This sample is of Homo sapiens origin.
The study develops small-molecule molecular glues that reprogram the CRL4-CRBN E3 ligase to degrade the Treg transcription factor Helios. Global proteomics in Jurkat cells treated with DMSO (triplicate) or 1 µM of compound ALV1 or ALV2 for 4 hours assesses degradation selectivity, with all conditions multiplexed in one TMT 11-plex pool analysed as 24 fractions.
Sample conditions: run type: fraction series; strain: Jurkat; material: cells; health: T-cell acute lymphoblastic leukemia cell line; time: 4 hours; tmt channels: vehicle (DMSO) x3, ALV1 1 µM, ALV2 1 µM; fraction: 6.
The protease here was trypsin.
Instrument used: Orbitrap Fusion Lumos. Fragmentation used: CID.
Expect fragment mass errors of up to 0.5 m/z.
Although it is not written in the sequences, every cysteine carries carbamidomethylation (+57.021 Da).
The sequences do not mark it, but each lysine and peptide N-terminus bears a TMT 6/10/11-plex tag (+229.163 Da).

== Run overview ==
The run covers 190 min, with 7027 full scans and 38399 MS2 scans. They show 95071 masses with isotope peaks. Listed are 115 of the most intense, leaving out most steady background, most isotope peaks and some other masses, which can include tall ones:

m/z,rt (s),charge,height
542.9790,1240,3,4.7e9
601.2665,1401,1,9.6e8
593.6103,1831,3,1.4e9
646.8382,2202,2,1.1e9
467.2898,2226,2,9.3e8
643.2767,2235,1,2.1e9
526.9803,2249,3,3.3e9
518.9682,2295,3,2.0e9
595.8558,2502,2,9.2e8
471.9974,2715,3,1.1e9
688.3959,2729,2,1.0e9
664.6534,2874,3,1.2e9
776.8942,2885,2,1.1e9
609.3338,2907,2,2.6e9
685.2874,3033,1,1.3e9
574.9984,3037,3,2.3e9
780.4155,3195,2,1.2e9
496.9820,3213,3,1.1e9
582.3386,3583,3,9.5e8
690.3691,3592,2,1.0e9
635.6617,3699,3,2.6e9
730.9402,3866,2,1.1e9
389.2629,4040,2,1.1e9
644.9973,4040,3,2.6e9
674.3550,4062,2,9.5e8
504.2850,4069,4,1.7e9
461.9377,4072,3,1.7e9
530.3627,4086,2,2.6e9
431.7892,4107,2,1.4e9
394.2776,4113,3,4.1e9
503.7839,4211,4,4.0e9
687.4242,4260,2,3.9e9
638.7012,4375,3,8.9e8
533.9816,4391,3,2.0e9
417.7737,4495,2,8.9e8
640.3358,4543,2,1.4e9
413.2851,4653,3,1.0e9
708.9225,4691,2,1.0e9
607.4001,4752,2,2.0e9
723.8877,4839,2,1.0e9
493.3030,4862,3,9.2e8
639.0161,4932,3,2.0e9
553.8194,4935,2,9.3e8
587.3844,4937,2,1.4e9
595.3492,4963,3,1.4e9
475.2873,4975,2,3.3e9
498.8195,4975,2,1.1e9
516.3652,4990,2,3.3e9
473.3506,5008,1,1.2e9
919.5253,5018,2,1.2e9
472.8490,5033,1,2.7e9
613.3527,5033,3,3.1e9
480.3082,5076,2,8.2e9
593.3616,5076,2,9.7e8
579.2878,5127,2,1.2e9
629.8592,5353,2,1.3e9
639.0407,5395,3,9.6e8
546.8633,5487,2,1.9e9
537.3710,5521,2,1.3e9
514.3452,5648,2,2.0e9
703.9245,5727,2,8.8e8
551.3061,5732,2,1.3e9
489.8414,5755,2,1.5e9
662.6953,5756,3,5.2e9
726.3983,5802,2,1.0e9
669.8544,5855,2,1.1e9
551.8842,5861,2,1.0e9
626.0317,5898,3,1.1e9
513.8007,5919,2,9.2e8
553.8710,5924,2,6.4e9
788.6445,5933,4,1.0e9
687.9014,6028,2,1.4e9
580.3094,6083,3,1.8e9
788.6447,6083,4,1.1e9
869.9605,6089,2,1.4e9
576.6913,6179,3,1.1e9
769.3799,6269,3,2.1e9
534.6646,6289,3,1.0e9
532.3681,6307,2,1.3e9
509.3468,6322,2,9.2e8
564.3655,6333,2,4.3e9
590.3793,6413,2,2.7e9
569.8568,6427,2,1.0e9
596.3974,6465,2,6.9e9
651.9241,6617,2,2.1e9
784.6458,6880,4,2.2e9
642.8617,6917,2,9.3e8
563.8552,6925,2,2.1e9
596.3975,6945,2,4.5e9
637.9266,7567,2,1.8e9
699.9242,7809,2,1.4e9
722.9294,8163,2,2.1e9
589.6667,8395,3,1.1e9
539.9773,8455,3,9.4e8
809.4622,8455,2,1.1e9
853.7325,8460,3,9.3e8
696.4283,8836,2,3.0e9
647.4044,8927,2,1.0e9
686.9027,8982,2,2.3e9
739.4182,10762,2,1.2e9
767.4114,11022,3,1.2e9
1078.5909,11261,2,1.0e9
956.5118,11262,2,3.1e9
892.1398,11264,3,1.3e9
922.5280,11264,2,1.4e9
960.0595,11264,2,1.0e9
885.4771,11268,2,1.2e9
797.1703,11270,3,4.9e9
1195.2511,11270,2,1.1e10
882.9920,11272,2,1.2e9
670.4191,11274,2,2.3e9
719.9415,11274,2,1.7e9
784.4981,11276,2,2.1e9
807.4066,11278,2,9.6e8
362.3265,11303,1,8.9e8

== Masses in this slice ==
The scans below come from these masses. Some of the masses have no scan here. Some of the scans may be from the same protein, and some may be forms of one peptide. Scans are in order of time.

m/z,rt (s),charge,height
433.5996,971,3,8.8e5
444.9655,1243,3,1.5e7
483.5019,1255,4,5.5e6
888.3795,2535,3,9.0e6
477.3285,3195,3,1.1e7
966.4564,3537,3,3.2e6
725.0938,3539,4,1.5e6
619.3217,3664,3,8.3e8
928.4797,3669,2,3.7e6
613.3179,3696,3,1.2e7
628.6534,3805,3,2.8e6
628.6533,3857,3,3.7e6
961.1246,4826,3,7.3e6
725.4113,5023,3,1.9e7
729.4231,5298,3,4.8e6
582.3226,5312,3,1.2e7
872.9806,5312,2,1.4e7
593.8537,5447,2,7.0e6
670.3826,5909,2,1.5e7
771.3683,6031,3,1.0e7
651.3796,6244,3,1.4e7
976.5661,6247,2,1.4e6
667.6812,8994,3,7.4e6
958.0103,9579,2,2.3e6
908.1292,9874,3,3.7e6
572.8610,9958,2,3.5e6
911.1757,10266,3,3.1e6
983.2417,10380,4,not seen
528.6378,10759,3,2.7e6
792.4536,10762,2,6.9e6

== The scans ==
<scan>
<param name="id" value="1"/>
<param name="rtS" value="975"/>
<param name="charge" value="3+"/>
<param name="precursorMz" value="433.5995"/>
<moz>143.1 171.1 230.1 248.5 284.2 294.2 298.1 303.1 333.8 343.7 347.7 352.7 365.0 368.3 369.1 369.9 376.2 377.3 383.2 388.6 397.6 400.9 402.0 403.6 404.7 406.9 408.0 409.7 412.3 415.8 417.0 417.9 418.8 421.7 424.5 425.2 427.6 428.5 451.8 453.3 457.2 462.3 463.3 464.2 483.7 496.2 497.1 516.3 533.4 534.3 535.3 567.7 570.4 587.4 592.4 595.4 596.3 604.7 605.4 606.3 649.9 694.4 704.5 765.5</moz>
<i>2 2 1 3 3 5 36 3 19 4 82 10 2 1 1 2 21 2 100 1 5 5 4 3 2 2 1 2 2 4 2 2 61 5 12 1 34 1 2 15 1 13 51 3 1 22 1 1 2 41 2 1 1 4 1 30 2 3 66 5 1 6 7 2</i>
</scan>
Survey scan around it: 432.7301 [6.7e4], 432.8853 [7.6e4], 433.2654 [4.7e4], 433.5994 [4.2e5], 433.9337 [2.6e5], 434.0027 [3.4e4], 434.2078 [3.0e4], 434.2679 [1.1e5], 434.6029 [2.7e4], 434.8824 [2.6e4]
Peak labels: 294.2: y(4)-H2O²⁺, 298.1: b(3)²⁺, 303.1: y(4)²⁺, 343.7: y(5)-H2O²⁺, 347.7: b(4)²⁺, 352.7: y(5)²⁺, 376.2: y(1), 377.3: y(1)+i, 383.2: b(5)²⁺, 418.8: b(6)²⁺, 427.6: precursor-H2O³⁺, 453.3: b(7)-H2O²⁺, 463.3: y(2), 464.2: y(2)+i, 496.2: b(2), 497.1: b(2)+i, 534.3: y(3), 535.3: y(3)+i, 587.4: y(4)-H2O, 595.4: b(3), 596.3: b(3)+i, 605.4: y(4), 606.3: y(4)+i, 694.4: b(4), 704.5: y(5)
Candidate: EHVVAASK
ID confidence: 99%
Competing matches: none
From: Eukaryotic translation initiation factor 3 subunit C (EIF3C, Q99613) (or a close relative)

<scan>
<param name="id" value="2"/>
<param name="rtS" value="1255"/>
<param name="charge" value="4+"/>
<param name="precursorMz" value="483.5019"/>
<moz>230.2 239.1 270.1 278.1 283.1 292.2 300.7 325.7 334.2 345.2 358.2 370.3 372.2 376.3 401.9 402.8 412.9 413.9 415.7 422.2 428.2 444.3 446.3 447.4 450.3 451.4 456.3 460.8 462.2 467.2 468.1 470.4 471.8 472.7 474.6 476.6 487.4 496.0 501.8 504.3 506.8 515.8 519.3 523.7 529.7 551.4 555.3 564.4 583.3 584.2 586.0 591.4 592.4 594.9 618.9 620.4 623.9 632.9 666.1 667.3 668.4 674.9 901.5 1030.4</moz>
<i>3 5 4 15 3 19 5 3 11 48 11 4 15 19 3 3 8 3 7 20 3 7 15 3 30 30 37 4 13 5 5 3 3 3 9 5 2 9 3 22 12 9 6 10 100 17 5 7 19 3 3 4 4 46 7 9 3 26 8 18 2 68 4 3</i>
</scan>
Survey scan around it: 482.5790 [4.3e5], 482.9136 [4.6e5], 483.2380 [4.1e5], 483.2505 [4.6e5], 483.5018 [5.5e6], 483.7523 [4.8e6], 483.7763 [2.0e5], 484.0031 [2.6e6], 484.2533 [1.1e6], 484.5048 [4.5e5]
Peak labels: 292.2: b(3)²⁺, 334.2: y(3)²⁺, 345.2: b(1), 358.2: y(1)-H2O, 372.2: b(4)²⁺, 376.3: y(1), 402.8: y(4)²⁺, 415.7: b(5)²⁺, 422.2: b(9)³⁺, 428.2: b(2)-H2O, 446.3: b(2), 447.4: b(2)+i, 450.3: y(9)³⁺ or b(6)-H2O²⁺, 496.0: y(10)³⁺, 504.3: y(2), 506.8: b(7)-H2O²⁺, 515.8: b(7)²⁺, 529.7: y(11)³⁺, 551.4: y(7)²⁺, 564.4: b(8)²⁺, 583.3: b(3), 584.2: b(3)+i, 594.9: y(8)²⁺, 632.9: b(9)²⁺, 667.3: y(3), 668.4: y(3)+i, 674.9: y(9)²⁺, 901.5: y(5), 1030.4: b(7)
Candidate: N[Deamidated]THCSSLPHYQK
ID confidence: 98%
Competing matches: none
From: Matrin-3 (MATR3, P43243)

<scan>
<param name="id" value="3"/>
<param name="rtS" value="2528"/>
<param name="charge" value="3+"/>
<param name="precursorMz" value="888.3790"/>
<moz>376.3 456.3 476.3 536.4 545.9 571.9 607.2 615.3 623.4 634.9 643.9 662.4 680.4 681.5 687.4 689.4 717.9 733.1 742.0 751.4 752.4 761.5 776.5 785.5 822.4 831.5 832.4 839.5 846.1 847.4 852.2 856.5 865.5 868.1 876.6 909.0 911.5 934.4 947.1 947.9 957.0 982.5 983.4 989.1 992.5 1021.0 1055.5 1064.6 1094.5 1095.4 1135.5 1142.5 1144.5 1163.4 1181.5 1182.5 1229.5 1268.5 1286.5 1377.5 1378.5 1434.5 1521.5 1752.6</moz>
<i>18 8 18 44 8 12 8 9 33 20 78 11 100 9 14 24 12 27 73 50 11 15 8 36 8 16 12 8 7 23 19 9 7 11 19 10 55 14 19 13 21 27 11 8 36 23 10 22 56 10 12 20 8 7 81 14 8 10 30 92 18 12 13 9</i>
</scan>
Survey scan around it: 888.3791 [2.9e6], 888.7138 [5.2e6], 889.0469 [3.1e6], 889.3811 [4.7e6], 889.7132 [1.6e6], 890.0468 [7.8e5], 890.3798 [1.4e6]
Peak labels: 376.3: y(1), 456.3: y(6)²⁺, 476.3: b(2), 536.4: y(2), 571.9: y(8)²⁺, 615.3: y(9)²⁺, 623.4: y(3), 634.9: y(10)-H2O²⁺, 643.9: y(10)²⁺, 662.4: y(4)-H2O, 680.4: y(4), 681.5: y(4)+i, 687.4: b(4), 689.4: b(10)²⁺, 717.9: b(11)²⁺, 733.1: y(12)-H2O²⁺, 742.0: y(12)²⁺, 751.4: y(5), 752.4: y(5)+i, 761.5: b(12)²⁺, 776.5: y(13)-H2O²⁺, 785.5: y(13)²⁺, 847.4: b(5), 856.5: y(14)-H2O²⁺, 865.5: y(14)²⁺, 868.1: b(14)-H2O²⁺, 909.0: y(15)²⁺, 911.5: y(6), 934.4: b(6), 957.0: b(15)²⁺, 982.5: y(7), 983.4: y(7)+i, 989.1: y(16)²⁺, 992.5: b(16)²⁺, 1021.0: b(17)²⁺, 1055.5: b(18)-H2O²⁺, 1064.6: b(18)²⁺, 1094.5: b(7) or y(18)²⁺, 1135.5: b(19)-H2O²⁺, 1142.5: y(8), 1144.5: b(19)²⁺, 1163.4: b(8)-H2O, 1181.5: b(8), 1182.5: b(8)+i, 1229.5: y(9), 1268.5: y(10)-H2O, 1286.5: y(10), 1377.5: b(10), 1378.5: b(10)+i, 1434.5: b(11), 1521.5: b(12), 1752.6: b(14)
Candidate: MDPNCSCSPVGSCACAGSCK
ID confidence: 99%
Competing matches: none
From: Metallothionein-1X (MT1X, P80297)

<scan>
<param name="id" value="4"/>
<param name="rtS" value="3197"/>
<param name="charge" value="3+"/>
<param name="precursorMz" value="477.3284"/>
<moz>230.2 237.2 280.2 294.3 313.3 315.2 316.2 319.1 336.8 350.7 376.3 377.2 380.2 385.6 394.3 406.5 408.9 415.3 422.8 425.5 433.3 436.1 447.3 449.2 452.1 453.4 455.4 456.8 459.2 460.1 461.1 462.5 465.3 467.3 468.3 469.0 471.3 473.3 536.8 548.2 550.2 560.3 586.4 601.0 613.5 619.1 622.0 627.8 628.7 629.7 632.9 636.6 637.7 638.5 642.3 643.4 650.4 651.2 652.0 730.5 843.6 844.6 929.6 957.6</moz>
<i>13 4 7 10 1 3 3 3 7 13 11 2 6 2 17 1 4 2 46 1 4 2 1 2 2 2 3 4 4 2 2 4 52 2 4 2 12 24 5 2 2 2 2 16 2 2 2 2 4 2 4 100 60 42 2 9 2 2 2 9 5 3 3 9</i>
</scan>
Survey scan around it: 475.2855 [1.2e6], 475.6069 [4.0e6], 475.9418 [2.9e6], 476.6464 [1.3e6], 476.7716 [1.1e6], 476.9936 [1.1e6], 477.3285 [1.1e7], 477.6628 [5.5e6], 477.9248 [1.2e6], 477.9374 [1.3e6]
Peak labels: 237.2: y(2)²⁺, 294.3: b(1)²⁺, 350.7: b(2)²⁺, 376.3: y(1), 377.2: y(1)+i, 422.8: y(6)²⁺, 471.3: precursor-H2O³⁺, 473.3: y(2), 560.3: y(3), 730.5: y(5), 843.6: y(6), 844.6: y(6)+i, 957.6: b(5)
Candidate: KLAVSPK
ID confidence: 85%
Competing matches: none
From: Beta-1,4-N-acetylgalactosaminyltransferase 3 (B4GALNT3, Q6L9W6) (or a close relative)

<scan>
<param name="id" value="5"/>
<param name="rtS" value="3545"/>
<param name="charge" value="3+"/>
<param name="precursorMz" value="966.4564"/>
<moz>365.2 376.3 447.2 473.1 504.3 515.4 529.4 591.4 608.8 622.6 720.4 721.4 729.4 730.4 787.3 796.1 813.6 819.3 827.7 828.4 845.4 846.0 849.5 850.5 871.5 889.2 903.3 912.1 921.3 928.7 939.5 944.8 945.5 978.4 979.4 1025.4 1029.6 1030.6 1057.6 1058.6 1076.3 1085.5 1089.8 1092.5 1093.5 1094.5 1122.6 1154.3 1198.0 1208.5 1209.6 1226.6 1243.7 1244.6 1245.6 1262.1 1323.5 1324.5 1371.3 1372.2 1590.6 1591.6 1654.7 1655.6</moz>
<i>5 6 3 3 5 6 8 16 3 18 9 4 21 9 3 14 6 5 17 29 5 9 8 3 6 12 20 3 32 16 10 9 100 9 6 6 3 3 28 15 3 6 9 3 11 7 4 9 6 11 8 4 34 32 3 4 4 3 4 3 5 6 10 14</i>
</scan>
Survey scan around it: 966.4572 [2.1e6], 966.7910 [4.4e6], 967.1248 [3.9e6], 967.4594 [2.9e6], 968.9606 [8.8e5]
Peak labels: 365.2: b(4)²⁺, 376.3: y(1), 447.2: y(2), 504.3: y(3), 529.4: b(7)²⁺, 591.4: y(4), 622.6: b(8)²⁺, 720.4: y(5), 721.4: y(5)+i, 729.4: b(4), 730.4: b(4)+i, 827.7: y(13)²⁺, 845.4: b(12)²⁺, 849.5: y(6), 850.5: y(6)+i, 903.3: b(13)²⁺, 921.3: y(14)²⁺, 978.4: y(7), 979.4: y(7)+i, 1025.4: b(15)²⁺, 1029.6: a(7), 1057.6: b(7), 1058.6: b(7)+i, 1085.5: y(17)²⁺, 1089.8: b(16)²⁺, 1093.5: y(8), 1094.5: y(8)+i, 1154.3: b(17)²⁺, 1208.5: y(9), 1209.6: y(9)+i, 1226.6: b(8)-NH3, 1243.7: b(8), 1244.6: b(8)+i, 1323.5: y(10), 1324.5: y(10)+i, 1654.7: y(13)
Candidate: RVEDQSIWPSM[Oxidation]DDDEEESGAK
ID confidence: 99%
Competing matches: none
From: Transmembrane protein 115 (TMEM115, Q12893)

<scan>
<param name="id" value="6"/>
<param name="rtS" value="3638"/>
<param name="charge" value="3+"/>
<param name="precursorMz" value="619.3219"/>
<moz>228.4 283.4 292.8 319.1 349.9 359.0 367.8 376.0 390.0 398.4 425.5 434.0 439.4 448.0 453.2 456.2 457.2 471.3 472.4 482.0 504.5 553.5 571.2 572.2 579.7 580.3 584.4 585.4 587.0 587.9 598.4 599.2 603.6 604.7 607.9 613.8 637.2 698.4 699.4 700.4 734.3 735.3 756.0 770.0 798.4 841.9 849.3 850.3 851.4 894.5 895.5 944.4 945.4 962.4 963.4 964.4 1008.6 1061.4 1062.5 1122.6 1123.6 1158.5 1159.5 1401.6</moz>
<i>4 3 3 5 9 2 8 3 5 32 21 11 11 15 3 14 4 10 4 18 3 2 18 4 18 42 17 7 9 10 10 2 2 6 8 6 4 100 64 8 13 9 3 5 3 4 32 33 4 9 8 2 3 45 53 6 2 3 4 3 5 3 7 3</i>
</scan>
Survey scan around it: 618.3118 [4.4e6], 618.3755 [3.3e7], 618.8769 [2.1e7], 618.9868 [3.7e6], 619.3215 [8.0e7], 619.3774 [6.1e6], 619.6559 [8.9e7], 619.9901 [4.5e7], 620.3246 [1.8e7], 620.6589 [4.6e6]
Peak labels: 319.1: y(3), 349.9: b(5)²⁺, 367.8: y(6)²⁺, 398.4: b(6)²⁺, 425.5: y(7)²⁺, 448.0: b(7)²⁺, 453.2: b(3)-H2O, 456.2: y(4), 457.2: y(4)+i, 471.3: b(3), 482.0: y(8)²⁺, 504.5: b(8)²⁺, 571.2: y(5), 572.2: y(5)+i, 579.7: y(10)²⁺, 584.4: b(4), 585.4: b(4)+i, 698.4: b(5), 734.3: y(6), 849.3: y(7), 894.5: b(7), 944.4: y(8)-H2O, 945.4: y(8)-NH3, 962.4: y(8), 1061.4: y(9), 1122.6: b(9), 1158.5: y(10)
Candidate: GPSLNPVLDYDHGSR
ID confidence: 99%
Competing matches: none
From: Matrin-3 (MATR3, P43243)

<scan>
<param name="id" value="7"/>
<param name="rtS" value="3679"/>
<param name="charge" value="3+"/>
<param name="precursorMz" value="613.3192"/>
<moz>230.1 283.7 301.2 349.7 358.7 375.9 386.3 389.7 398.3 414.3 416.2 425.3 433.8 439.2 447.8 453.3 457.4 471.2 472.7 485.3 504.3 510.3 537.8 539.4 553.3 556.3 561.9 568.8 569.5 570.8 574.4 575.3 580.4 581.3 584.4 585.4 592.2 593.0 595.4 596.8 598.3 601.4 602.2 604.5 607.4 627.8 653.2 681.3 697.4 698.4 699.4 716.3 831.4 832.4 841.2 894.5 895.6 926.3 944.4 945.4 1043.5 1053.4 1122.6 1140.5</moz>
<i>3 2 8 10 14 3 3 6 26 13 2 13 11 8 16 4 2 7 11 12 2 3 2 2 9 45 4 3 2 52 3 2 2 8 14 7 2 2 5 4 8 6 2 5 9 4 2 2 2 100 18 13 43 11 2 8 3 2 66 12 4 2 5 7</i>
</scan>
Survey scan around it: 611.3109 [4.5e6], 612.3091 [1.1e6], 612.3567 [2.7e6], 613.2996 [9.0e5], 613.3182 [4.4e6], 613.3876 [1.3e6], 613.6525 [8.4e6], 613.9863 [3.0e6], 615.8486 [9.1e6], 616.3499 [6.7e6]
Against scan 6, the neutral mass is about 18.01 Da lighter. Recurring here: that scan's b(3), b(4), b(5), b(6)²⁺, b(7), b(7)²⁺, b(8)²⁺ and b(9). Moved by the same mass, divided by the ion's charge: scan 6's y(5) to 553.3, y(6) to 716.3, y(6)²⁺ to 358.7, y(7) to 831.4, y(7)²⁺ to 416.2.
Peak labels: 301.2: y(3)-H2O, 349.7: b(5)²⁺ or y(6)-H2O²⁺, 358.7: y(6)²⁺, 398.3: b(6)²⁺, 416.2: y(7)²⁺, 439.2: y(4)-NH3, 447.8: b(7)²⁺, 453.3: b(3)-H2O, 471.2: b(3), 472.7: y(8)²⁺, 504.3: b(8)²⁺, 553.3: y(5), 556.3: a(4), 570.8: y(10)²⁺, 584.4: b(4), 607.4: precursor-H2O³⁺, 627.8: y(11)²⁺, 681.3: b(5)-NH3, 698.4: b(5), 699.4: b(5)+i, 716.3: y(6), 831.4: y(7), 894.5: b(7), 895.6: b(7)+i, 944.4: y(8), 945.4: y(8)+i, 1043.5: y(9), 1122.6: b(9), 1140.5: y(10)
Candidate: GPSLNPVLDYD[Dehydrated]HGSR
ID confidence: 65%
Competing matches: GPSLNPVLDYDHGS[Dehydrated]R, probability 25%
The fragments leave the site open.
From: Matrin-3 (MATR3, P43243)

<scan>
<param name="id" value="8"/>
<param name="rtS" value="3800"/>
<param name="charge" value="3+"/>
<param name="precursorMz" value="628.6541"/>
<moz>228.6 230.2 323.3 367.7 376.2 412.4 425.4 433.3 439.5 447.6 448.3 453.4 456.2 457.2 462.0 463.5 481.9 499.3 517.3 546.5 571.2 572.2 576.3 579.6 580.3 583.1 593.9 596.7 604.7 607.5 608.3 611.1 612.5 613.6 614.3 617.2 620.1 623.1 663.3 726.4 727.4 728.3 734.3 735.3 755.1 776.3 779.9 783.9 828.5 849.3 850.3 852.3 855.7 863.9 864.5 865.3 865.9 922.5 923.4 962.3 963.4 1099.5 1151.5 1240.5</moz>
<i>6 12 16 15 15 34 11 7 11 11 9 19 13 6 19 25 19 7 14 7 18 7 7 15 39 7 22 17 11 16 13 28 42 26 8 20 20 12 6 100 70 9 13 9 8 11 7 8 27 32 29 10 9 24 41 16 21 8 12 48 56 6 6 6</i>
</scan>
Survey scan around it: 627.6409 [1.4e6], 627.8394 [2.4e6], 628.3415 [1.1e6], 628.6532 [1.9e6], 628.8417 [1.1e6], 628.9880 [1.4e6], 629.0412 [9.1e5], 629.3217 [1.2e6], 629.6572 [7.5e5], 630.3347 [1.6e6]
Compared with scan 6, this peptide measures about 28.00 Da heavier. The peaks in common include scan 6's y(5), y(6), y(6)²⁺, y(7), y(7)²⁺, y(8), y(8)²⁺ and y(10)²⁺. Moved by the same mass, divided by the ion's charge: that scan's b(3) to 499.3, b(4) to 612.5, b(5) to 726.4, b(6)²⁺ to 412.4, b(7) to 922.5.
Peak labels: 228.6: y(4)²⁺, 367.7: y(6)²⁺, 412.4: b(6)²⁺, 425.4: y(7)²⁺, 456.2: y(4), 462.0: b(7)²⁺, 481.9: y(8)²⁺, 499.3: b(3), 571.2: y(5), 572.2: y(5)+i, 576.3: b(9)²⁺, 579.6: y(10)²⁺, 612.5: b(4), 726.4: b(5), 734.3: y(6), 849.3: y(7), 855.7: b(14)²⁺, 922.5: b(7), 962.3: y(8)
Candidate: GPS[Formyl]LNPVLDYDHGSR
ID confidence: 90%
Competing matches: none
From: Matrin-3 (MATR3, P43243)

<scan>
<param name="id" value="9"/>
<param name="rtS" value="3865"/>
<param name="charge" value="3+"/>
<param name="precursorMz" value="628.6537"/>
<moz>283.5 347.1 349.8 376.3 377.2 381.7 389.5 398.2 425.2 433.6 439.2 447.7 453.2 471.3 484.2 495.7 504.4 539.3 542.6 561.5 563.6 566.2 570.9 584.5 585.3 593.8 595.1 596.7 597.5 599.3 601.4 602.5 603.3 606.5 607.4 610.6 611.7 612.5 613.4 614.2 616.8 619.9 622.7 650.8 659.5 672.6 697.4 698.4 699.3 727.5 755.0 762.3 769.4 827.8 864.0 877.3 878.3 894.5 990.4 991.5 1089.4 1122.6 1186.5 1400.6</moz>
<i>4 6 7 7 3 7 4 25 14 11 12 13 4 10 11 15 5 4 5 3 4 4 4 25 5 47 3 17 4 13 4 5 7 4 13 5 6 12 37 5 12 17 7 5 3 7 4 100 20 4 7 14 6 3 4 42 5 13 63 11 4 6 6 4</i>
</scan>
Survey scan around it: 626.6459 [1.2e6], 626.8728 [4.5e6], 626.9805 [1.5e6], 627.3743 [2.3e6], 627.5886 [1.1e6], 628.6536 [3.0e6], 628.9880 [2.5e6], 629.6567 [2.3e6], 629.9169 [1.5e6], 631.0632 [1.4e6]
Against scan 6, this peptide measures about 28.00 Da heavier. Recurring here: scan 6's b(3), b(4), b(5), b(6)²⁺, b(7), b(7)²⁺, b(8)²⁺ and b(9). Shifted by that mass, divided by the ion's charge: that scan's y(3) to 347.1, y(4) to 484.2, y(5) to 599.3, y(6) to 762.3, y(6)²⁺ to 381.7.
Peak labels: 347.1: y(3), 381.7: y(6)²⁺, 398.2: b(6)²⁺, 439.2: y(7)²⁺, 447.7: b(7)²⁺, 453.2: b(3)-H2O, 471.3: b(3), 484.2: y(4), 495.7: y(8)²⁺, 504.4: b(8)²⁺, 584.5: b(4), 585.3: b(4)+i, 593.8: y(10)²⁺, 599.3: y(5), 650.8: y(11)²⁺, 698.4: b(5), 699.3: b(5)+i, 762.3: y(6), 769.4: b(12)²⁺, 877.3: y(7), 878.3: y(7)+i, 894.5: b(7), 990.4: y(8), 991.5: y(8)+i, 1089.4: y(9), 1122.6: b(9), 1186.5: y(10), 1400.6: b(11)
Candidate: GPSLNPVLDYDHGS[Formyl]R
ID confidence: 85%
Competing matches: none
From: Matrin-3 (MATR3, P43243)

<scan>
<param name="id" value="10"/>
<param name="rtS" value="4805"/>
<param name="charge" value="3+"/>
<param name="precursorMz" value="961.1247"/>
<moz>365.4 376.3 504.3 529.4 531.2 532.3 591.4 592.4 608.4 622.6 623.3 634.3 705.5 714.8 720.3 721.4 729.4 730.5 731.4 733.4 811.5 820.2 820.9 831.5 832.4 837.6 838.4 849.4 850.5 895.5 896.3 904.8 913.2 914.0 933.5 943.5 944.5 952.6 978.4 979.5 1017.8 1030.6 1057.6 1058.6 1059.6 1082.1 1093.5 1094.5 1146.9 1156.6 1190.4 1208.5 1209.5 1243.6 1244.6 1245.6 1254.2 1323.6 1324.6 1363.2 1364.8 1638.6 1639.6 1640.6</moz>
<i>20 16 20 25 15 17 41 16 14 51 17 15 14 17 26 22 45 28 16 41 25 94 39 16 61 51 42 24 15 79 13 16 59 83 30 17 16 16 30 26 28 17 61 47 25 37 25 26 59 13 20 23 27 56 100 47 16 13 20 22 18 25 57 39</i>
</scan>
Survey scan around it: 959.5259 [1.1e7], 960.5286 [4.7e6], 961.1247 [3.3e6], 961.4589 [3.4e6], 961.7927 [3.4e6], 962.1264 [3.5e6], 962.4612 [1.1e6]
Compared with scan 5, the neutral mass is about 16.00 Da lighter. Shared peaks include scan 5's y(3), y(4), y(5), y(6), y(7), y(8), y(9) and y(10). Moved by the same mass, divided by the ion's charge: scan 5's b(12)²⁺ to 837.6, y(13) to 1638.6, y(13)²⁺ to 820.2, y(14)²⁺ to 913.2.
Peak labels: 365.4: b(4)²⁺, 376.3: y(1), 504.3: y(3), 529.4: b(7)²⁺, 591.4: y(4), 592.4: y(4)+i, 622.6: b(8)²⁺, 705.5: b(10)-H2O²⁺, 714.8: b(10)²⁺, 720.3: y(5), 729.4: b(4), 730.5: b(4)+i, 820.2: y(13)²⁺, 831.5: y(6)-H2O, 832.4: y(6)-NH3, 837.6: b(12)²⁺, 849.4: y(6), 850.5: y(6)+i, 913.2: y(14)²⁺, 943.5: b(14)-H2O²⁺, 952.6: b(14)²⁺, 978.4: y(7), 1057.6: b(7), 1058.6: b(7)+i, 1093.5: y(8), 1208.5: y(9), 1243.6: b(8), 1244.6: b(20)-H2O²⁺, 1323.6: y(10), 1638.6: y(13)
Candidate: RVEDQSIWPSMDDDEEESGAK
ID confidence: 99%
Competing matches: none
From: Transmembrane protein 115 (TMEM115, Q12893)

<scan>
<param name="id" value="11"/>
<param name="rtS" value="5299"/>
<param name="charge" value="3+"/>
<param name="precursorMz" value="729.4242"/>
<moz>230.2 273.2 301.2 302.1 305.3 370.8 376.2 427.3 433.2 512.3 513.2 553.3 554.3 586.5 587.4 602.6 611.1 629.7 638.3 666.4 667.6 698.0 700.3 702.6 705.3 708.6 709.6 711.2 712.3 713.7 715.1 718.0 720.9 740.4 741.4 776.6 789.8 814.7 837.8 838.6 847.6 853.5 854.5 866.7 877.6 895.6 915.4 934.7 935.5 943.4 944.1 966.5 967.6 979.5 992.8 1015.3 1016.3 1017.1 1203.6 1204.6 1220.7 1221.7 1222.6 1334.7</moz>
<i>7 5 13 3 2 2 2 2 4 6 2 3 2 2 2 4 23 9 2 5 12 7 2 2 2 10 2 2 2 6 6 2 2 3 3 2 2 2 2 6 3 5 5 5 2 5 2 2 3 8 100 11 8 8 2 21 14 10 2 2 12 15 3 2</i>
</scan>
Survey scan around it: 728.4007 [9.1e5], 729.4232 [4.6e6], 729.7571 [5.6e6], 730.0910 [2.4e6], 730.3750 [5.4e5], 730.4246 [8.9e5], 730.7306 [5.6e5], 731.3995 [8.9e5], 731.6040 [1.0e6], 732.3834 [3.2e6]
Peak labels: 273.2: a(1), 301.2: b(1), 376.2: y(1), 433.2: y(2), 512.3: b(4), 513.2: b(4)+i, 611.1: y(9)²⁺, 629.7: y(16)³⁺, 667.6: y(10)²⁺, 715.1: y(11)-H2O²⁺, 740.4: b(6), 853.5: b(7), 866.7: y(14)²⁺, 943.4: y(16)²⁺, 966.5: b(8), 967.6: b(8)+i, 1220.7: y(9)
Candidate: APGGPMLLPQTYGAR[Methyl]GK
ID confidence: 85%
Competing matches: none
From: Spliceosome associated factor 3, U4/U6 recycling protein (SART3, Q15020)

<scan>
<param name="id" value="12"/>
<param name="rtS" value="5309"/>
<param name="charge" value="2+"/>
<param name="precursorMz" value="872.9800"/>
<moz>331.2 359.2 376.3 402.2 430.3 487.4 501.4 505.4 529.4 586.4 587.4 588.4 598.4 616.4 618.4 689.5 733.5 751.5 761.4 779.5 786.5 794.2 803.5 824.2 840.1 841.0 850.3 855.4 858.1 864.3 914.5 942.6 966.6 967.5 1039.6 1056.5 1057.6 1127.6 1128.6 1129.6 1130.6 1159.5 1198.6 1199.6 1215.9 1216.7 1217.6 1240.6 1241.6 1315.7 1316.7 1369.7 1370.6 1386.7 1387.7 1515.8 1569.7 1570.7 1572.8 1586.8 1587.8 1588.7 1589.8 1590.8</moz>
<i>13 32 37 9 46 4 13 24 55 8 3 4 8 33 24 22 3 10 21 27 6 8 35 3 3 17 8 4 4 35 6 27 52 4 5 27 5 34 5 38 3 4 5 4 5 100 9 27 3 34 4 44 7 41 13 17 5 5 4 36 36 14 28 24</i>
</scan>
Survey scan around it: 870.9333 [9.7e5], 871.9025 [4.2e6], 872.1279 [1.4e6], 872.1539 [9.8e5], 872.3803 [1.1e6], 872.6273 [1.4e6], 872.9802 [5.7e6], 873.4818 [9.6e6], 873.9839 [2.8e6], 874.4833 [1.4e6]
Peak labels: 331.2: a(1), 359.2: b(1), 376.3: y(1), 402.2: a(2), 430.3: b(2), 487.4: y(2)-H2O, 501.4: a(3), 505.4: y(2), 529.4: b(3), 588.4: a(4), 598.4: b(4)-H2O, 616.4: b(4), 618.4: y(3), 689.5: y(4), 751.5: a(5), 761.4: b(5)-H2O, 779.5: b(5), 786.5: y(5)-NH3, 803.5: y(5), 864.3: precursor-H2O²⁺, 914.5: a(6), 942.6: b(6), 966.6: y(6), 967.5: y(6)+i, 1039.6: b(7)-NH3, 1056.5: b(7), 1057.6: b(7)+i, 1127.6: b(8), 1128.6: b(8)+i, 1129.6: y(7), 1130.6: y(7)+i, 1198.6: y(8)-H2O, 1216.7: y(8), 1217.6: y(8)+i, 1240.6: b(9), 1241.6: b(9)+i, 1315.7: y(9), 1316.7: y(9)+i, 1369.7: b(10), 1370.6: b(10)+i, 1386.7: y(10), 1387.7: y(10)+i
Candidate: EAVSYYNALEK
ID confidence: 99%
Competing matches: none
From: Protein Spindly (SPDL1, Q96EA4)

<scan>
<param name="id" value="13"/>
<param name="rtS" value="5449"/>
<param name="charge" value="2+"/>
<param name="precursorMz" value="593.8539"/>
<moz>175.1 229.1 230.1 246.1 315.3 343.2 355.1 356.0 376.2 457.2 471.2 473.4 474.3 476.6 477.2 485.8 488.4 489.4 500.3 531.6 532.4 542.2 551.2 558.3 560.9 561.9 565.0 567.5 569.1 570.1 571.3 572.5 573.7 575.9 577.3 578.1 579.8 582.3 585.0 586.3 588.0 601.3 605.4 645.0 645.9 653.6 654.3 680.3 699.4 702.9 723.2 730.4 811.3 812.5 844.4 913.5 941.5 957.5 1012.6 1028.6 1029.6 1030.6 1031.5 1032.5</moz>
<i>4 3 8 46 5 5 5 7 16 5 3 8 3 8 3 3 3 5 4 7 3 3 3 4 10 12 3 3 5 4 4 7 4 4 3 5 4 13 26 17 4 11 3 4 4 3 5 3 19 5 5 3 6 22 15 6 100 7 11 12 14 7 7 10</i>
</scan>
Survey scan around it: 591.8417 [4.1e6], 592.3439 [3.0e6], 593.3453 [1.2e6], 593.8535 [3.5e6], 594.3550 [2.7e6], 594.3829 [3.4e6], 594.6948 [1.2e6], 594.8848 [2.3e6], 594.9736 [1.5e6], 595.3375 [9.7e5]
Peak labels: 175.1: y(1), 229.1: y(2)-NH3, 246.1: y(2), 315.3: a(1), 343.2: b(1), 457.2: b(2), 471.2: y(4)-NH3, 488.4: y(4), 558.3: a(3), 585.0: precursor-H2O²⁺, 586.3: b(3), 601.3: y(5), 699.4: b(4), 730.4: y(6), 812.5: b(5), 844.4: y(7), 913.5: a(6), 941.5: b(6), 1012.6: b(7)
Candidate: LNEILQ[Deamidated]AR
ID confidence: 99%
Competing matches: none
From: Eukaryotic translation initiation factor 3 subunit C (EIF3C, Q99613) (or a close relative)

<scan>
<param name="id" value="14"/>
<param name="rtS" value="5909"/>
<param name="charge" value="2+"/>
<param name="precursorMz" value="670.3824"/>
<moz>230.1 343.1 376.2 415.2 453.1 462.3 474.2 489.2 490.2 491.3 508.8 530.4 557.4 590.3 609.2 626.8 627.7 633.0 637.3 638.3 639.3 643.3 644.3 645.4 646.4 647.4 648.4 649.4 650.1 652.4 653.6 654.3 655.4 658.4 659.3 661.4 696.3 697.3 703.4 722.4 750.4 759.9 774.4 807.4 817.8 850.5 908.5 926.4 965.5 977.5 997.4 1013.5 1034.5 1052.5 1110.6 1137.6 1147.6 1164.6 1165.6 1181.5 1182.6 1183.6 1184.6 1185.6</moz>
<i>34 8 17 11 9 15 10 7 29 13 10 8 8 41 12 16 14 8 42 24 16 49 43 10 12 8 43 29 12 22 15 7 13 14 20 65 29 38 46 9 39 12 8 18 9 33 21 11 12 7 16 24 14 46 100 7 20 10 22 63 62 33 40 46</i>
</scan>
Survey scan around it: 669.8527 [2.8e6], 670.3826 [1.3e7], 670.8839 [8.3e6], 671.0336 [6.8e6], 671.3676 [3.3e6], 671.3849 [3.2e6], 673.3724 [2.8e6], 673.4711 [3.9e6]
Peak labels: 415.2: y(4)-NH3, 462.3: a(2), 490.2: b(2), 590.3: y(6), 637.3: b(3), 661.4: precursor-H2O²⁺, 703.4: y(7), 722.4: a(4), 750.4: b(4), 807.4: b(5), 850.5: y(8), 908.5: b(6), 965.5: b(7), 1013.5: y(9), 1034.5: b(8)-H2O, 1052.5: b(8), 1137.6: a(9), 1147.6: b(9)-H2O, 1165.6: b(9)
Candidate: PYFLGTGSIR
ID confidence: 99%
Competing matches: none
From: Microprocessor complex subunit DGCR8 (DGCR8, Q8WYQ5)

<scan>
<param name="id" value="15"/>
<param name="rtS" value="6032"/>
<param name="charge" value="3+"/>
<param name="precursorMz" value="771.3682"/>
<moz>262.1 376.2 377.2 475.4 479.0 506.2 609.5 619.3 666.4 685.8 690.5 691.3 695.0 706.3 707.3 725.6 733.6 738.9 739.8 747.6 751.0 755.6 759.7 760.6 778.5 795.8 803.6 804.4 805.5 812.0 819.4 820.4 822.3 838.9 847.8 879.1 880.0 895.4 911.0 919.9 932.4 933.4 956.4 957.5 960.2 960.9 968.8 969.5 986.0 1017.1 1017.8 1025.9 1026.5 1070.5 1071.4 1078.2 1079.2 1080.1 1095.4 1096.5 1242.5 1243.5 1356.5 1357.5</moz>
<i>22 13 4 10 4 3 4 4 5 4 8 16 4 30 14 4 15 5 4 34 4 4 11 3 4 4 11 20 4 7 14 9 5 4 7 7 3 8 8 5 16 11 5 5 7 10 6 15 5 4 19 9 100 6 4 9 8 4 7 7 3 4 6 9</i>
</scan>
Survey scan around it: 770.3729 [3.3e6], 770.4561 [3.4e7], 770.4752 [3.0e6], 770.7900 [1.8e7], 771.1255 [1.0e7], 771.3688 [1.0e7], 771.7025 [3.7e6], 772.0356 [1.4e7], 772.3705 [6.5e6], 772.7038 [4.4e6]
Peak labels: 262.1: y(2), 506.2: y(4), 609.5: y(10)²⁺, 619.3: y(5), 706.3: y(6), 707.3: y(6)+i, 747.6: b(10)²⁺, 755.6: y(12)²⁺, 812.0: y(13)²⁺, 819.4: y(7), 820.4: y(7)+i, 932.4: b(6), 933.4: b(6)+i, 956.4: y(8), 1025.9: b(15)²⁺, 1070.5: y(9), 1071.4: y(9)+i, 1095.4: b(7), 1242.5: b(8), 1356.5: b(9)
Candidate: DSEELEYFNHISIEDSR
ID confidence: 99%
Competing matches: none
From: Microprocessor complex subunit DGCR8 (DGCR8, Q8WYQ5)

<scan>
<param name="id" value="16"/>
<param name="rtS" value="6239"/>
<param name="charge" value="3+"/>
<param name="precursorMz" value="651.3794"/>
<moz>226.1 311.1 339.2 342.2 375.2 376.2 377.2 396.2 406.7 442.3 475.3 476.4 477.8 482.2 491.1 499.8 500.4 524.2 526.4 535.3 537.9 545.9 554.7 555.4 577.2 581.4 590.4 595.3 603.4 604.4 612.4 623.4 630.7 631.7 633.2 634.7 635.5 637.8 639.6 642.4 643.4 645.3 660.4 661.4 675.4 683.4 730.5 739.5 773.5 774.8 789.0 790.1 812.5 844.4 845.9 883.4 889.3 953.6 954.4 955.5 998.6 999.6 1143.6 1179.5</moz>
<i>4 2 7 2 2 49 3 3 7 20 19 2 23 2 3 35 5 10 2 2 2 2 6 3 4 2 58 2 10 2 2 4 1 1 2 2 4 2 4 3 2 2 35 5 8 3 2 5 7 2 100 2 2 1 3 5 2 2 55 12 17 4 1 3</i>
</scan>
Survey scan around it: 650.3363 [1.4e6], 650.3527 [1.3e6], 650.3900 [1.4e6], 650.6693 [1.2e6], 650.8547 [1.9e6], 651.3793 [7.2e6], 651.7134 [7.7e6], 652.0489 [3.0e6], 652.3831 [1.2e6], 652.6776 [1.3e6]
Peak labels: 376.2: y(1), 377.2: y(1)+i, 442.3: b(2), 475.3: y(2), 476.4: y(2)+i, 477.8: b(8)²⁺, 499.8: y(8)²⁺, 554.7: b(10)²⁺, 555.4: b(3), 590.4: b(11)²⁺, 603.4: y(3), 604.4: y(3)+i, 612.4: b(4), 635.5: y(11)²⁺, 642.4: y(4)-H2O, 660.4: y(4), 661.4: y(4)+i, 675.4: b(13)²⁺, 683.4: b(5), 739.5: b(14)²⁺, 773.5: y(5), 789.0: b(15)²⁺, 812.5: b(6), 883.4: b(7), 954.4: b(8), 955.5: b(8)+i, 998.6: y(8), 999.6: y(8)+i, 1179.5: b(11)
Candidate: DPLGAEAAPGALGQVK
ID confidence: 99%
Competing matches: none
From: Microprocessor complex subunit DGCR8 (DGCR8, Q8WYQ5)

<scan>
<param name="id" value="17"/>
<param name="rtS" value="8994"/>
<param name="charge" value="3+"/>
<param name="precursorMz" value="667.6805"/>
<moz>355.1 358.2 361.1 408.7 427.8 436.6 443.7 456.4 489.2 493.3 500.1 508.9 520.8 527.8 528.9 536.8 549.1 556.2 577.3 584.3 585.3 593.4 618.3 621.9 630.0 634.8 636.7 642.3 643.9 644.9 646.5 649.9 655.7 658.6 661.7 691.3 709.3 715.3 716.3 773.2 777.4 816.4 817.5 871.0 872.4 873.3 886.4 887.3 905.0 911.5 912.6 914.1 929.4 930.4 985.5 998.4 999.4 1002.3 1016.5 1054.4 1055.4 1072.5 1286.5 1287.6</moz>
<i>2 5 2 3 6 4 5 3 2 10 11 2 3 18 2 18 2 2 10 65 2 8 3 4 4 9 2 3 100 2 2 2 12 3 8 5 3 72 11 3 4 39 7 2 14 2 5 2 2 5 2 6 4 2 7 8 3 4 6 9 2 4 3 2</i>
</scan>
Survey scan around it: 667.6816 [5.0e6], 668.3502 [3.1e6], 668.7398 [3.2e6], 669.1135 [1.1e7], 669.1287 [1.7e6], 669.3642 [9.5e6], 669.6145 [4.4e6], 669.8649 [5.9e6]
Peak labels: 358.2: y(5)²⁺, 408.7: y(6)²⁺, 489.2: y(3), 493.3: b(7)²⁺, 500.1: y(8)-H2O²⁺ or y(8)-NH3²⁺, 508.9: y(8)²⁺, 527.8: b(8)-H2O²⁺, 536.8: b(8)²⁺, 584.3: b(9)-H2O²⁺, 593.4: b(9)²⁺, 618.3: y(4), 634.8: b(10)-H2O²⁺, 643.9: b(10)²⁺, 661.7: precursor-H2O³⁺, 691.3: b(5)-H2O, 709.3: b(5), 715.3: y(5), 716.3: y(5)+i, 816.4: y(6), 817.5: y(6)+i, 872.4: b(6), 873.3: b(6)+i, 911.5: y(7)-H2O, 912.6: y(7)-H2O+i, 914.1: b(14)²⁺, 929.4: y(7), 930.4: y(7)+i, 985.5: b(7), 998.4: y(8)-H2O, 999.4: y(8)-H2O+i, 1016.5: y(8), 1054.4: b(8)-H2O, 1055.4: b(8)-H2O+i, 1072.5: b(8), 1286.5: b(10), 1287.6: b(10)+i
Candidate: YAASSYLSLTPEQWR
ID confidence: 99%
Competing matches: none
From: Immunoglobulin lambda-like polypeptide 1 (IGLL1, P15814)

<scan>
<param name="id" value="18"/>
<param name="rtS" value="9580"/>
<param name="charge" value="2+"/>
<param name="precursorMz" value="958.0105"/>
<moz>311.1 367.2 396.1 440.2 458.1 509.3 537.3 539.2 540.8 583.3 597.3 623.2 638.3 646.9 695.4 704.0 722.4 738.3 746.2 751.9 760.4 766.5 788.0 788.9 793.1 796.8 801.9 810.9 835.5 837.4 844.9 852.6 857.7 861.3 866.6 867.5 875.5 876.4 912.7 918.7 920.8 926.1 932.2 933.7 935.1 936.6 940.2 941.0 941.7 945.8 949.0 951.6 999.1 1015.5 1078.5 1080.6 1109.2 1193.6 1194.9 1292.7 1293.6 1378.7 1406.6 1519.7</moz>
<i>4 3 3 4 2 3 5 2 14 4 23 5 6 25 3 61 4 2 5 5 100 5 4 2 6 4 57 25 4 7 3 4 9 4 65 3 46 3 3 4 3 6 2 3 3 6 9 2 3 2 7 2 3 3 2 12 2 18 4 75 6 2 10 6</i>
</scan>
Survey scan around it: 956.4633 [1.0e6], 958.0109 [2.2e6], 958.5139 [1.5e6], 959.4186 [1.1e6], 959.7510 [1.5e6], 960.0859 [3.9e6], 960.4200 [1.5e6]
Peak labels: 367.2: b(1), 396.1: y(3), 537.3: b(3), 540.8: b(8)²⁺, 597.3: b(9)²⁺, 623.2: y(5), 638.3: b(4), 646.9: b(10)²⁺, 704.0: b(11)²⁺, 722.4: y(6), 738.3: a(5), 760.4: b(12)²⁺, 766.5: b(5), 801.9: b(13)-H2O²⁺, 810.9: b(13)²⁺, 835.5: y(7), 837.4: b(6), 866.6: b(14)-H2O²⁺, 875.5: b(14)²⁺, 949.0: precursor-H2O²⁺, 951.6: b(7), 1078.5: y(9), 1080.6: b(8), 1193.6: b(9), 1292.7: b(10), 1293.6: b(10)+i, 1406.6: b(11), 1519.7: b(12)
Candidate: HGITQANELVNLTEF
ID confidence: 99%
Competing matches: none
From: Exportin-2 (CSE1L, P55060)

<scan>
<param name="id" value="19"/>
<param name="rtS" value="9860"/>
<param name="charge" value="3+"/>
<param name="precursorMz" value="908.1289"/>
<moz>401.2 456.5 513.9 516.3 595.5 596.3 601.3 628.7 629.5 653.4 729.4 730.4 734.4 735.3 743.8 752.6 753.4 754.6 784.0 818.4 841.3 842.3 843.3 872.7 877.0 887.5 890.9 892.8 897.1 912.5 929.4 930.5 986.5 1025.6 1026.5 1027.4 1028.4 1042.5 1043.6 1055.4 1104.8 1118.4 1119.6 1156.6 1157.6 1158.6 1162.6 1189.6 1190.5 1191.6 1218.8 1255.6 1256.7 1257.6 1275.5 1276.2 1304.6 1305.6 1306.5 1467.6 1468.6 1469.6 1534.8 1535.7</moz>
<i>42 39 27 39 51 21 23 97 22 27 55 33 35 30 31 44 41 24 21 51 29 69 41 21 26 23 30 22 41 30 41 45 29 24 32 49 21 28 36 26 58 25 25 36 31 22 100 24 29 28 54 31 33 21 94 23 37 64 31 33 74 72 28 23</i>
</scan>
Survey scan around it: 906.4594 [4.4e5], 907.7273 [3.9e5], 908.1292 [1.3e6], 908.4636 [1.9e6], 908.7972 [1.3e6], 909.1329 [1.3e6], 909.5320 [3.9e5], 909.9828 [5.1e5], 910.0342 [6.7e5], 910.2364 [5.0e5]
Peak labels: 401.2: y(3), 513.9: y(8)²⁺, 516.3: y(4), 595.5: y(9)²⁺, 601.3: b(3), 729.4: b(4), 730.4: b(4)+i, 734.4: y(11)²⁺, 752.6: y(6), 784.0: y(12)²⁺, 841.3: y(13)²⁺, 897.1: b(13)-H2O²⁺ or y(14)²⁺, 912.5: y(7), 929.4: b(6), 1026.5: y(8), 1042.5: b(7), 1156.6: b(8), 1157.6: b(8)+i, 1189.6: y(9), 1190.5: y(19)²⁺, 1255.6: b(9), 1304.6: y(10), 1467.6: y(11)
Candidate: LEEQLSINVYDYNCHVDLIR
ID confidence: 99%
Competing matches: none
From: Spliceosome associated factor 3, U4/U6 recycling protein (SART3, Q15020)

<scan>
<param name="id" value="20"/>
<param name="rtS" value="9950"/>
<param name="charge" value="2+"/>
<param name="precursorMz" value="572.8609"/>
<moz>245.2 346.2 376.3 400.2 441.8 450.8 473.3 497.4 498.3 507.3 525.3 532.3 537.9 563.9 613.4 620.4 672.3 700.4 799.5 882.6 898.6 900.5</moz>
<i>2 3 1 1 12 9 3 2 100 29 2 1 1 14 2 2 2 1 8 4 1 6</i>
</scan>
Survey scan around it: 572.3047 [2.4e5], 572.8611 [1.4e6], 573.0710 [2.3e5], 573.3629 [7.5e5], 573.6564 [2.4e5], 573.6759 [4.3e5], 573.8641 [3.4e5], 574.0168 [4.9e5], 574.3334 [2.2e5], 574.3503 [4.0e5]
Peak labels: 245.2: y(2), 346.2: y(3), 563.9: precursor-H2O²⁺, 613.4: b(4), 672.3: a(5), 700.4: b(5), 799.5: b(6), 882.6: b(7)-H2O, 900.5: b(7)
Candidate: LQAASVTLL
ID confidence: 99%
Competing matches: none
From: Exportin-2 (CSE1L, P55060)

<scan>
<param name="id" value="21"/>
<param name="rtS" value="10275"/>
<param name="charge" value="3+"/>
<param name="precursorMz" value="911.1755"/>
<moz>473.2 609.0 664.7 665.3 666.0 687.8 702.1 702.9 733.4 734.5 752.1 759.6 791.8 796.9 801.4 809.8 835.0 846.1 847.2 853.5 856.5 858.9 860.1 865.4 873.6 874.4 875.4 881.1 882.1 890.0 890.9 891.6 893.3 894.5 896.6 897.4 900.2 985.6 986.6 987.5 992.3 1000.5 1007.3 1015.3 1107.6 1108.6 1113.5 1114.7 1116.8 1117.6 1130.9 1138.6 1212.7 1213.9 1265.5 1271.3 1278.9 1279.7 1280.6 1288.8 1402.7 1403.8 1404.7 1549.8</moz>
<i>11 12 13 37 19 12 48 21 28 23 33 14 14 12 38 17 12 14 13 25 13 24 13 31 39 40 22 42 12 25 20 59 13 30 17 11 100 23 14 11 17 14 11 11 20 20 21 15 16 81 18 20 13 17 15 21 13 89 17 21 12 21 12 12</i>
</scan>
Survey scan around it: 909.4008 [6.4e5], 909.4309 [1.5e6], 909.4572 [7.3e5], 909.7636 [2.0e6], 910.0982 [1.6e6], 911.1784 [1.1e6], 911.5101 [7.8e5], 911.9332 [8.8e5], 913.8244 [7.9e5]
Peak labels: 609.0: b(8)²⁺, 665.3: y(11)²⁺, 702.1: b(10)²⁺, 733.4: y(6), 796.9: y(20)³⁺, 801.4: b(12)²⁺, 856.5: b(5), 865.4: b(13)²⁺, 873.6: y(15)²⁺, 985.6: b(6), 986.6: b(6)+i, 1113.5: y(9)-NH3, 1114.7: y(9)-NH3+i, 1116.8: y(19)²⁺, 1212.7: b(19)-H2O²⁺ or y(10)-NH3, 1278.9: b(20)²⁺, 1402.7: b(10)
Candidate: LRPLFEACGEVVQIRPIFSNR as its M+1 isotope
ID confidence: 75%
Competing matches: none
From: Spliceosome associated factor 3, U4/U6 recycling protein (SART3, Q15020), if the peptide is right

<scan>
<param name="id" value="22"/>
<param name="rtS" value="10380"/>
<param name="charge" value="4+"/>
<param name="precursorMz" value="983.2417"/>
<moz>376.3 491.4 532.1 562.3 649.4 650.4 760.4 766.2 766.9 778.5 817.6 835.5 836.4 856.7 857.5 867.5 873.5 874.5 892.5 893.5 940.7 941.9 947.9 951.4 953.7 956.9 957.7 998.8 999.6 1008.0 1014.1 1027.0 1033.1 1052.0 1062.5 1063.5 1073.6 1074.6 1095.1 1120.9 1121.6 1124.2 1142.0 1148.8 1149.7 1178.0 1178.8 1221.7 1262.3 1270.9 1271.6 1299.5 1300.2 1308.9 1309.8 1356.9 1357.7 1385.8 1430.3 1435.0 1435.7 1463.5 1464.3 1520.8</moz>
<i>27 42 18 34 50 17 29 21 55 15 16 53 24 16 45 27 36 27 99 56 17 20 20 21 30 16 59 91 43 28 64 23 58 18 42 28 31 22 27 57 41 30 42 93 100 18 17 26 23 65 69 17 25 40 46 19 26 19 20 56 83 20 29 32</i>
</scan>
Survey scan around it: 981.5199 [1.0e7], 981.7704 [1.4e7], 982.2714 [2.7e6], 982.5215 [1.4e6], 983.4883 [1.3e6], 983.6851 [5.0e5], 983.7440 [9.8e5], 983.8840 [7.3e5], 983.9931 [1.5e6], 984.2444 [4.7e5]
Peak labels: 376.3: y(1), 491.4: y(2), 532.1: y(9)²⁺, 562.3: y(3), 649.4: y(4), 650.4: y(4)+i, 760.4: b(5), 778.5: y(5), 817.6: y(16)²⁺, 835.5: y(6), 836.4: y(6)+i, 873.5: b(6), 892.5: y(7), 893.5: y(7)+i, 998.8: b(17)²⁺, 1062.5: y(9), 1063.5: y(9)+i, 1073.6: b(8), 1074.6: b(8)+i, 1120.9: b(19)²⁺, 1178.0: b(21)²⁺, 1270.9: b(23)²⁺, 1299.5: b(24)²⁺, 1356.9: b(25)²⁺, 1435.0: b(27)²⁺, 1463.5: b(28)²⁺
Candidate: AECGLLLSPVSGDVHACPFGGSVGDGVGIGGESADK
ID confidence: 99%
Competing matches: none
From: Microprocessor complex subunit DGCR8 (DGCR8, Q8WYQ5)

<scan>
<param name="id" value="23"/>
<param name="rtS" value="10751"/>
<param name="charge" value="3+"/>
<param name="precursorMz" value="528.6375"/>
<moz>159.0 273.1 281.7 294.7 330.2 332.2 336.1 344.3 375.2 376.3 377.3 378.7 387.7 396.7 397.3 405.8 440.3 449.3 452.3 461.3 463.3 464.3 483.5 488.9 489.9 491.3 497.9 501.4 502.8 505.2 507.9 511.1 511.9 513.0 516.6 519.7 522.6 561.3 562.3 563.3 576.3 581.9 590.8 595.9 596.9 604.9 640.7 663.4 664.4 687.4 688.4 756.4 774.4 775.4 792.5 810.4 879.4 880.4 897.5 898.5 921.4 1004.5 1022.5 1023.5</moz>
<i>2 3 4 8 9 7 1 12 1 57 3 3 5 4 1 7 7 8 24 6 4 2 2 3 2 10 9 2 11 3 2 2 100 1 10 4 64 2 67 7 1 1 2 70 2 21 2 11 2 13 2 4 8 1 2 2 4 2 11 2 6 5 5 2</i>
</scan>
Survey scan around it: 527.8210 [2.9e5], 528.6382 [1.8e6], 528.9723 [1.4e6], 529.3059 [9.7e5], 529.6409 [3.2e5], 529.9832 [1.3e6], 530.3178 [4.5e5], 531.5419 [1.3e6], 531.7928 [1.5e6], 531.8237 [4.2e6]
Peak labels: 281.7: y(2)²⁺, 332.2: y(3)²⁺, 344.3: b(4)²⁺, 376.3: y(1), 378.7: b(5)-H2O²⁺, 387.7: b(5)²⁺, 396.7: y(4)-H2O²⁺, 405.8: y(4)²⁺, 440.3: y(5)-H2O²⁺, 449.3: y(5)²⁺, 452.3: b(6)-H2O²⁺, 461.3: b(6)²⁺, 463.3: a(2), 491.3: b(2), 502.8: b(7)-H2O²⁺, 511.9: b(7)²⁺, 522.6: precursor-H2O³⁺, 562.3: y(2), 563.3: y(2)+i, 604.9: b(8)²⁺, 663.4: y(3), 664.4: y(3)+i, 687.4: b(4), 688.4: b(4)+i, 756.4: b(5)-H2O, 774.4: b(5), 775.4: b(5)+i, 810.4: y(4), 879.4: y(5)-H2O, 880.4: y(5)-H2O+i, 897.5: y(5), 898.5: y(5)+i, 921.4: b(6), 1004.5: b(7)-H2O, 1022.5: b(7), 1023.5: b(7)+i
Candidate: FNPVSFTWK
ID confidence: 99%
Competing matches: none
From: Kelch domain-containing protein 3 (KLHDC3, Q9BQ90)

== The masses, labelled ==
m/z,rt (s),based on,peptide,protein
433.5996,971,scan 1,EHVVAASK,EIF3C (or a close relative)
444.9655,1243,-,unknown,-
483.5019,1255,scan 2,N[Deamidated]THCSSLPHYQK,MATR3
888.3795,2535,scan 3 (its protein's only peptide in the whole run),MDPNCSCSPVGSCACAGSCK,MT1X (rests on one peptide)
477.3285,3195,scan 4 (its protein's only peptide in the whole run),KLAVSPK,B4GALNT3 (or a close relative) (rests on one peptide)
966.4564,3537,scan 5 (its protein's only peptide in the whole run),RVEDQSIWPSM[Oxidation]DDDEEESGAK,TMEM115 (rests on one peptide)
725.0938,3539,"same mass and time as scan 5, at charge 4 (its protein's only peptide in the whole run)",RVEDQSIWPSM[Oxidation]DDDEEESGAK,TMEM115 (rests on one peptide)
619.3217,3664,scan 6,GPSLNPVLDYDHGSR,MATR3
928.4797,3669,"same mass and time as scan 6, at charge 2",GPSLNPVLDYDHGSR,MATR3
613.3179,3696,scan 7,GPSLNPVLDYD[Dehydrated]HGSR (site uncertain),MATR3
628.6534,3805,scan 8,GPS[Formyl]LNPVLDYDHGSR,MATR3
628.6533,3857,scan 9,GPSLNPVLDYDHGS[Formyl]R,MATR3
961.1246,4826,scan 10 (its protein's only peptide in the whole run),RVEDQSIWPSMDDDEEESGAK,TMEM115 (rests on one peptide)
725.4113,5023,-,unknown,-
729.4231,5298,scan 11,APGGPMLLPQTYGAR[Methyl]GK,SART3
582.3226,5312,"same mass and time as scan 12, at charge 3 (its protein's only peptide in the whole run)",EAVSYYNALEK,SPDL1 (rests on one peptide)
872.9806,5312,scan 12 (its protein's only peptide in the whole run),EAVSYYNALEK,SPDL1 (rests on one peptide)
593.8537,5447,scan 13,LNEILQ[Deamidated]AR,EIF3C (or a close relative)
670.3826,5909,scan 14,PYFLGTGSIR,DGCR8
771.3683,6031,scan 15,DSEELEYFNHISIEDSR,DGCR8
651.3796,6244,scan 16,DPLGAEAAPGALGQVK,DGCR8
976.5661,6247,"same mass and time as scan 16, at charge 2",DPLGAEAAPGALGQVK,DGCR8
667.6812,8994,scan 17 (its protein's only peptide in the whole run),YAASSYLSLTPEQWR,IGLL1 (rests on one peptide)
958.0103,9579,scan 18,HGITQANELVNLTEF,CSE1L
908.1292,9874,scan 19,LEEQLSINVYDYNCHVDLIR,SART3
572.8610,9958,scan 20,LQAASVTLL,CSE1L
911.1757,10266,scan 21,LRPLFEACGEVVQIRPIFSNR as its M+1 isotope (uncertain),"SART3, if the peptide is right"
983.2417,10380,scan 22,AECGLLLSPVSGDVHACPFGGSVGDGVGIGGESADK,DGCR8
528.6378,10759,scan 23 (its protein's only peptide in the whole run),FNPVSFTWK,KLHDC3 (rests on one peptide)
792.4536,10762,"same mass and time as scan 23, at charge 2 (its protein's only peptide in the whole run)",FNPVSFTWK,KLHDC3 (rests on one peptide)

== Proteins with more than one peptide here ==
- Scans 1 and 13: 2 peptides of Eukaryotic translation initiation factor 3 subunit C (EIF3C, Q99613). These scans cover residues 333-340 and 735-742 of its 913 residues. Each could also come from a close relative.
- Scans 2, 6, 7, 8 and 9: 2 peptides of Matrin-3 (MATR3, P43243). These scans cover residues 193-207 and 818-829 of its 847 residues.
- Scans 11 and 19: 2 peptides of Spliceosome associated factor 3, U4/U6 recycling protein (SART3, Q15020). These scans cover residues 101-120 and 892-908 of its 963 residues. Scan 21 may belong here too.
- Scans 14, 15, 16 and 22: 4 peptides of Microprocessor complex subunit DGCR8 (DGCR8, Q8WYQ5). These scans cover residues 146-181, 332-341, 409-424 and 591-607 of its 773 residues.
- Scans 18 and 20: 2 peptides of Exportin-2 (CSE1L, P55060). These scans cover residues 446-460 and 963-971 of its 971 residues.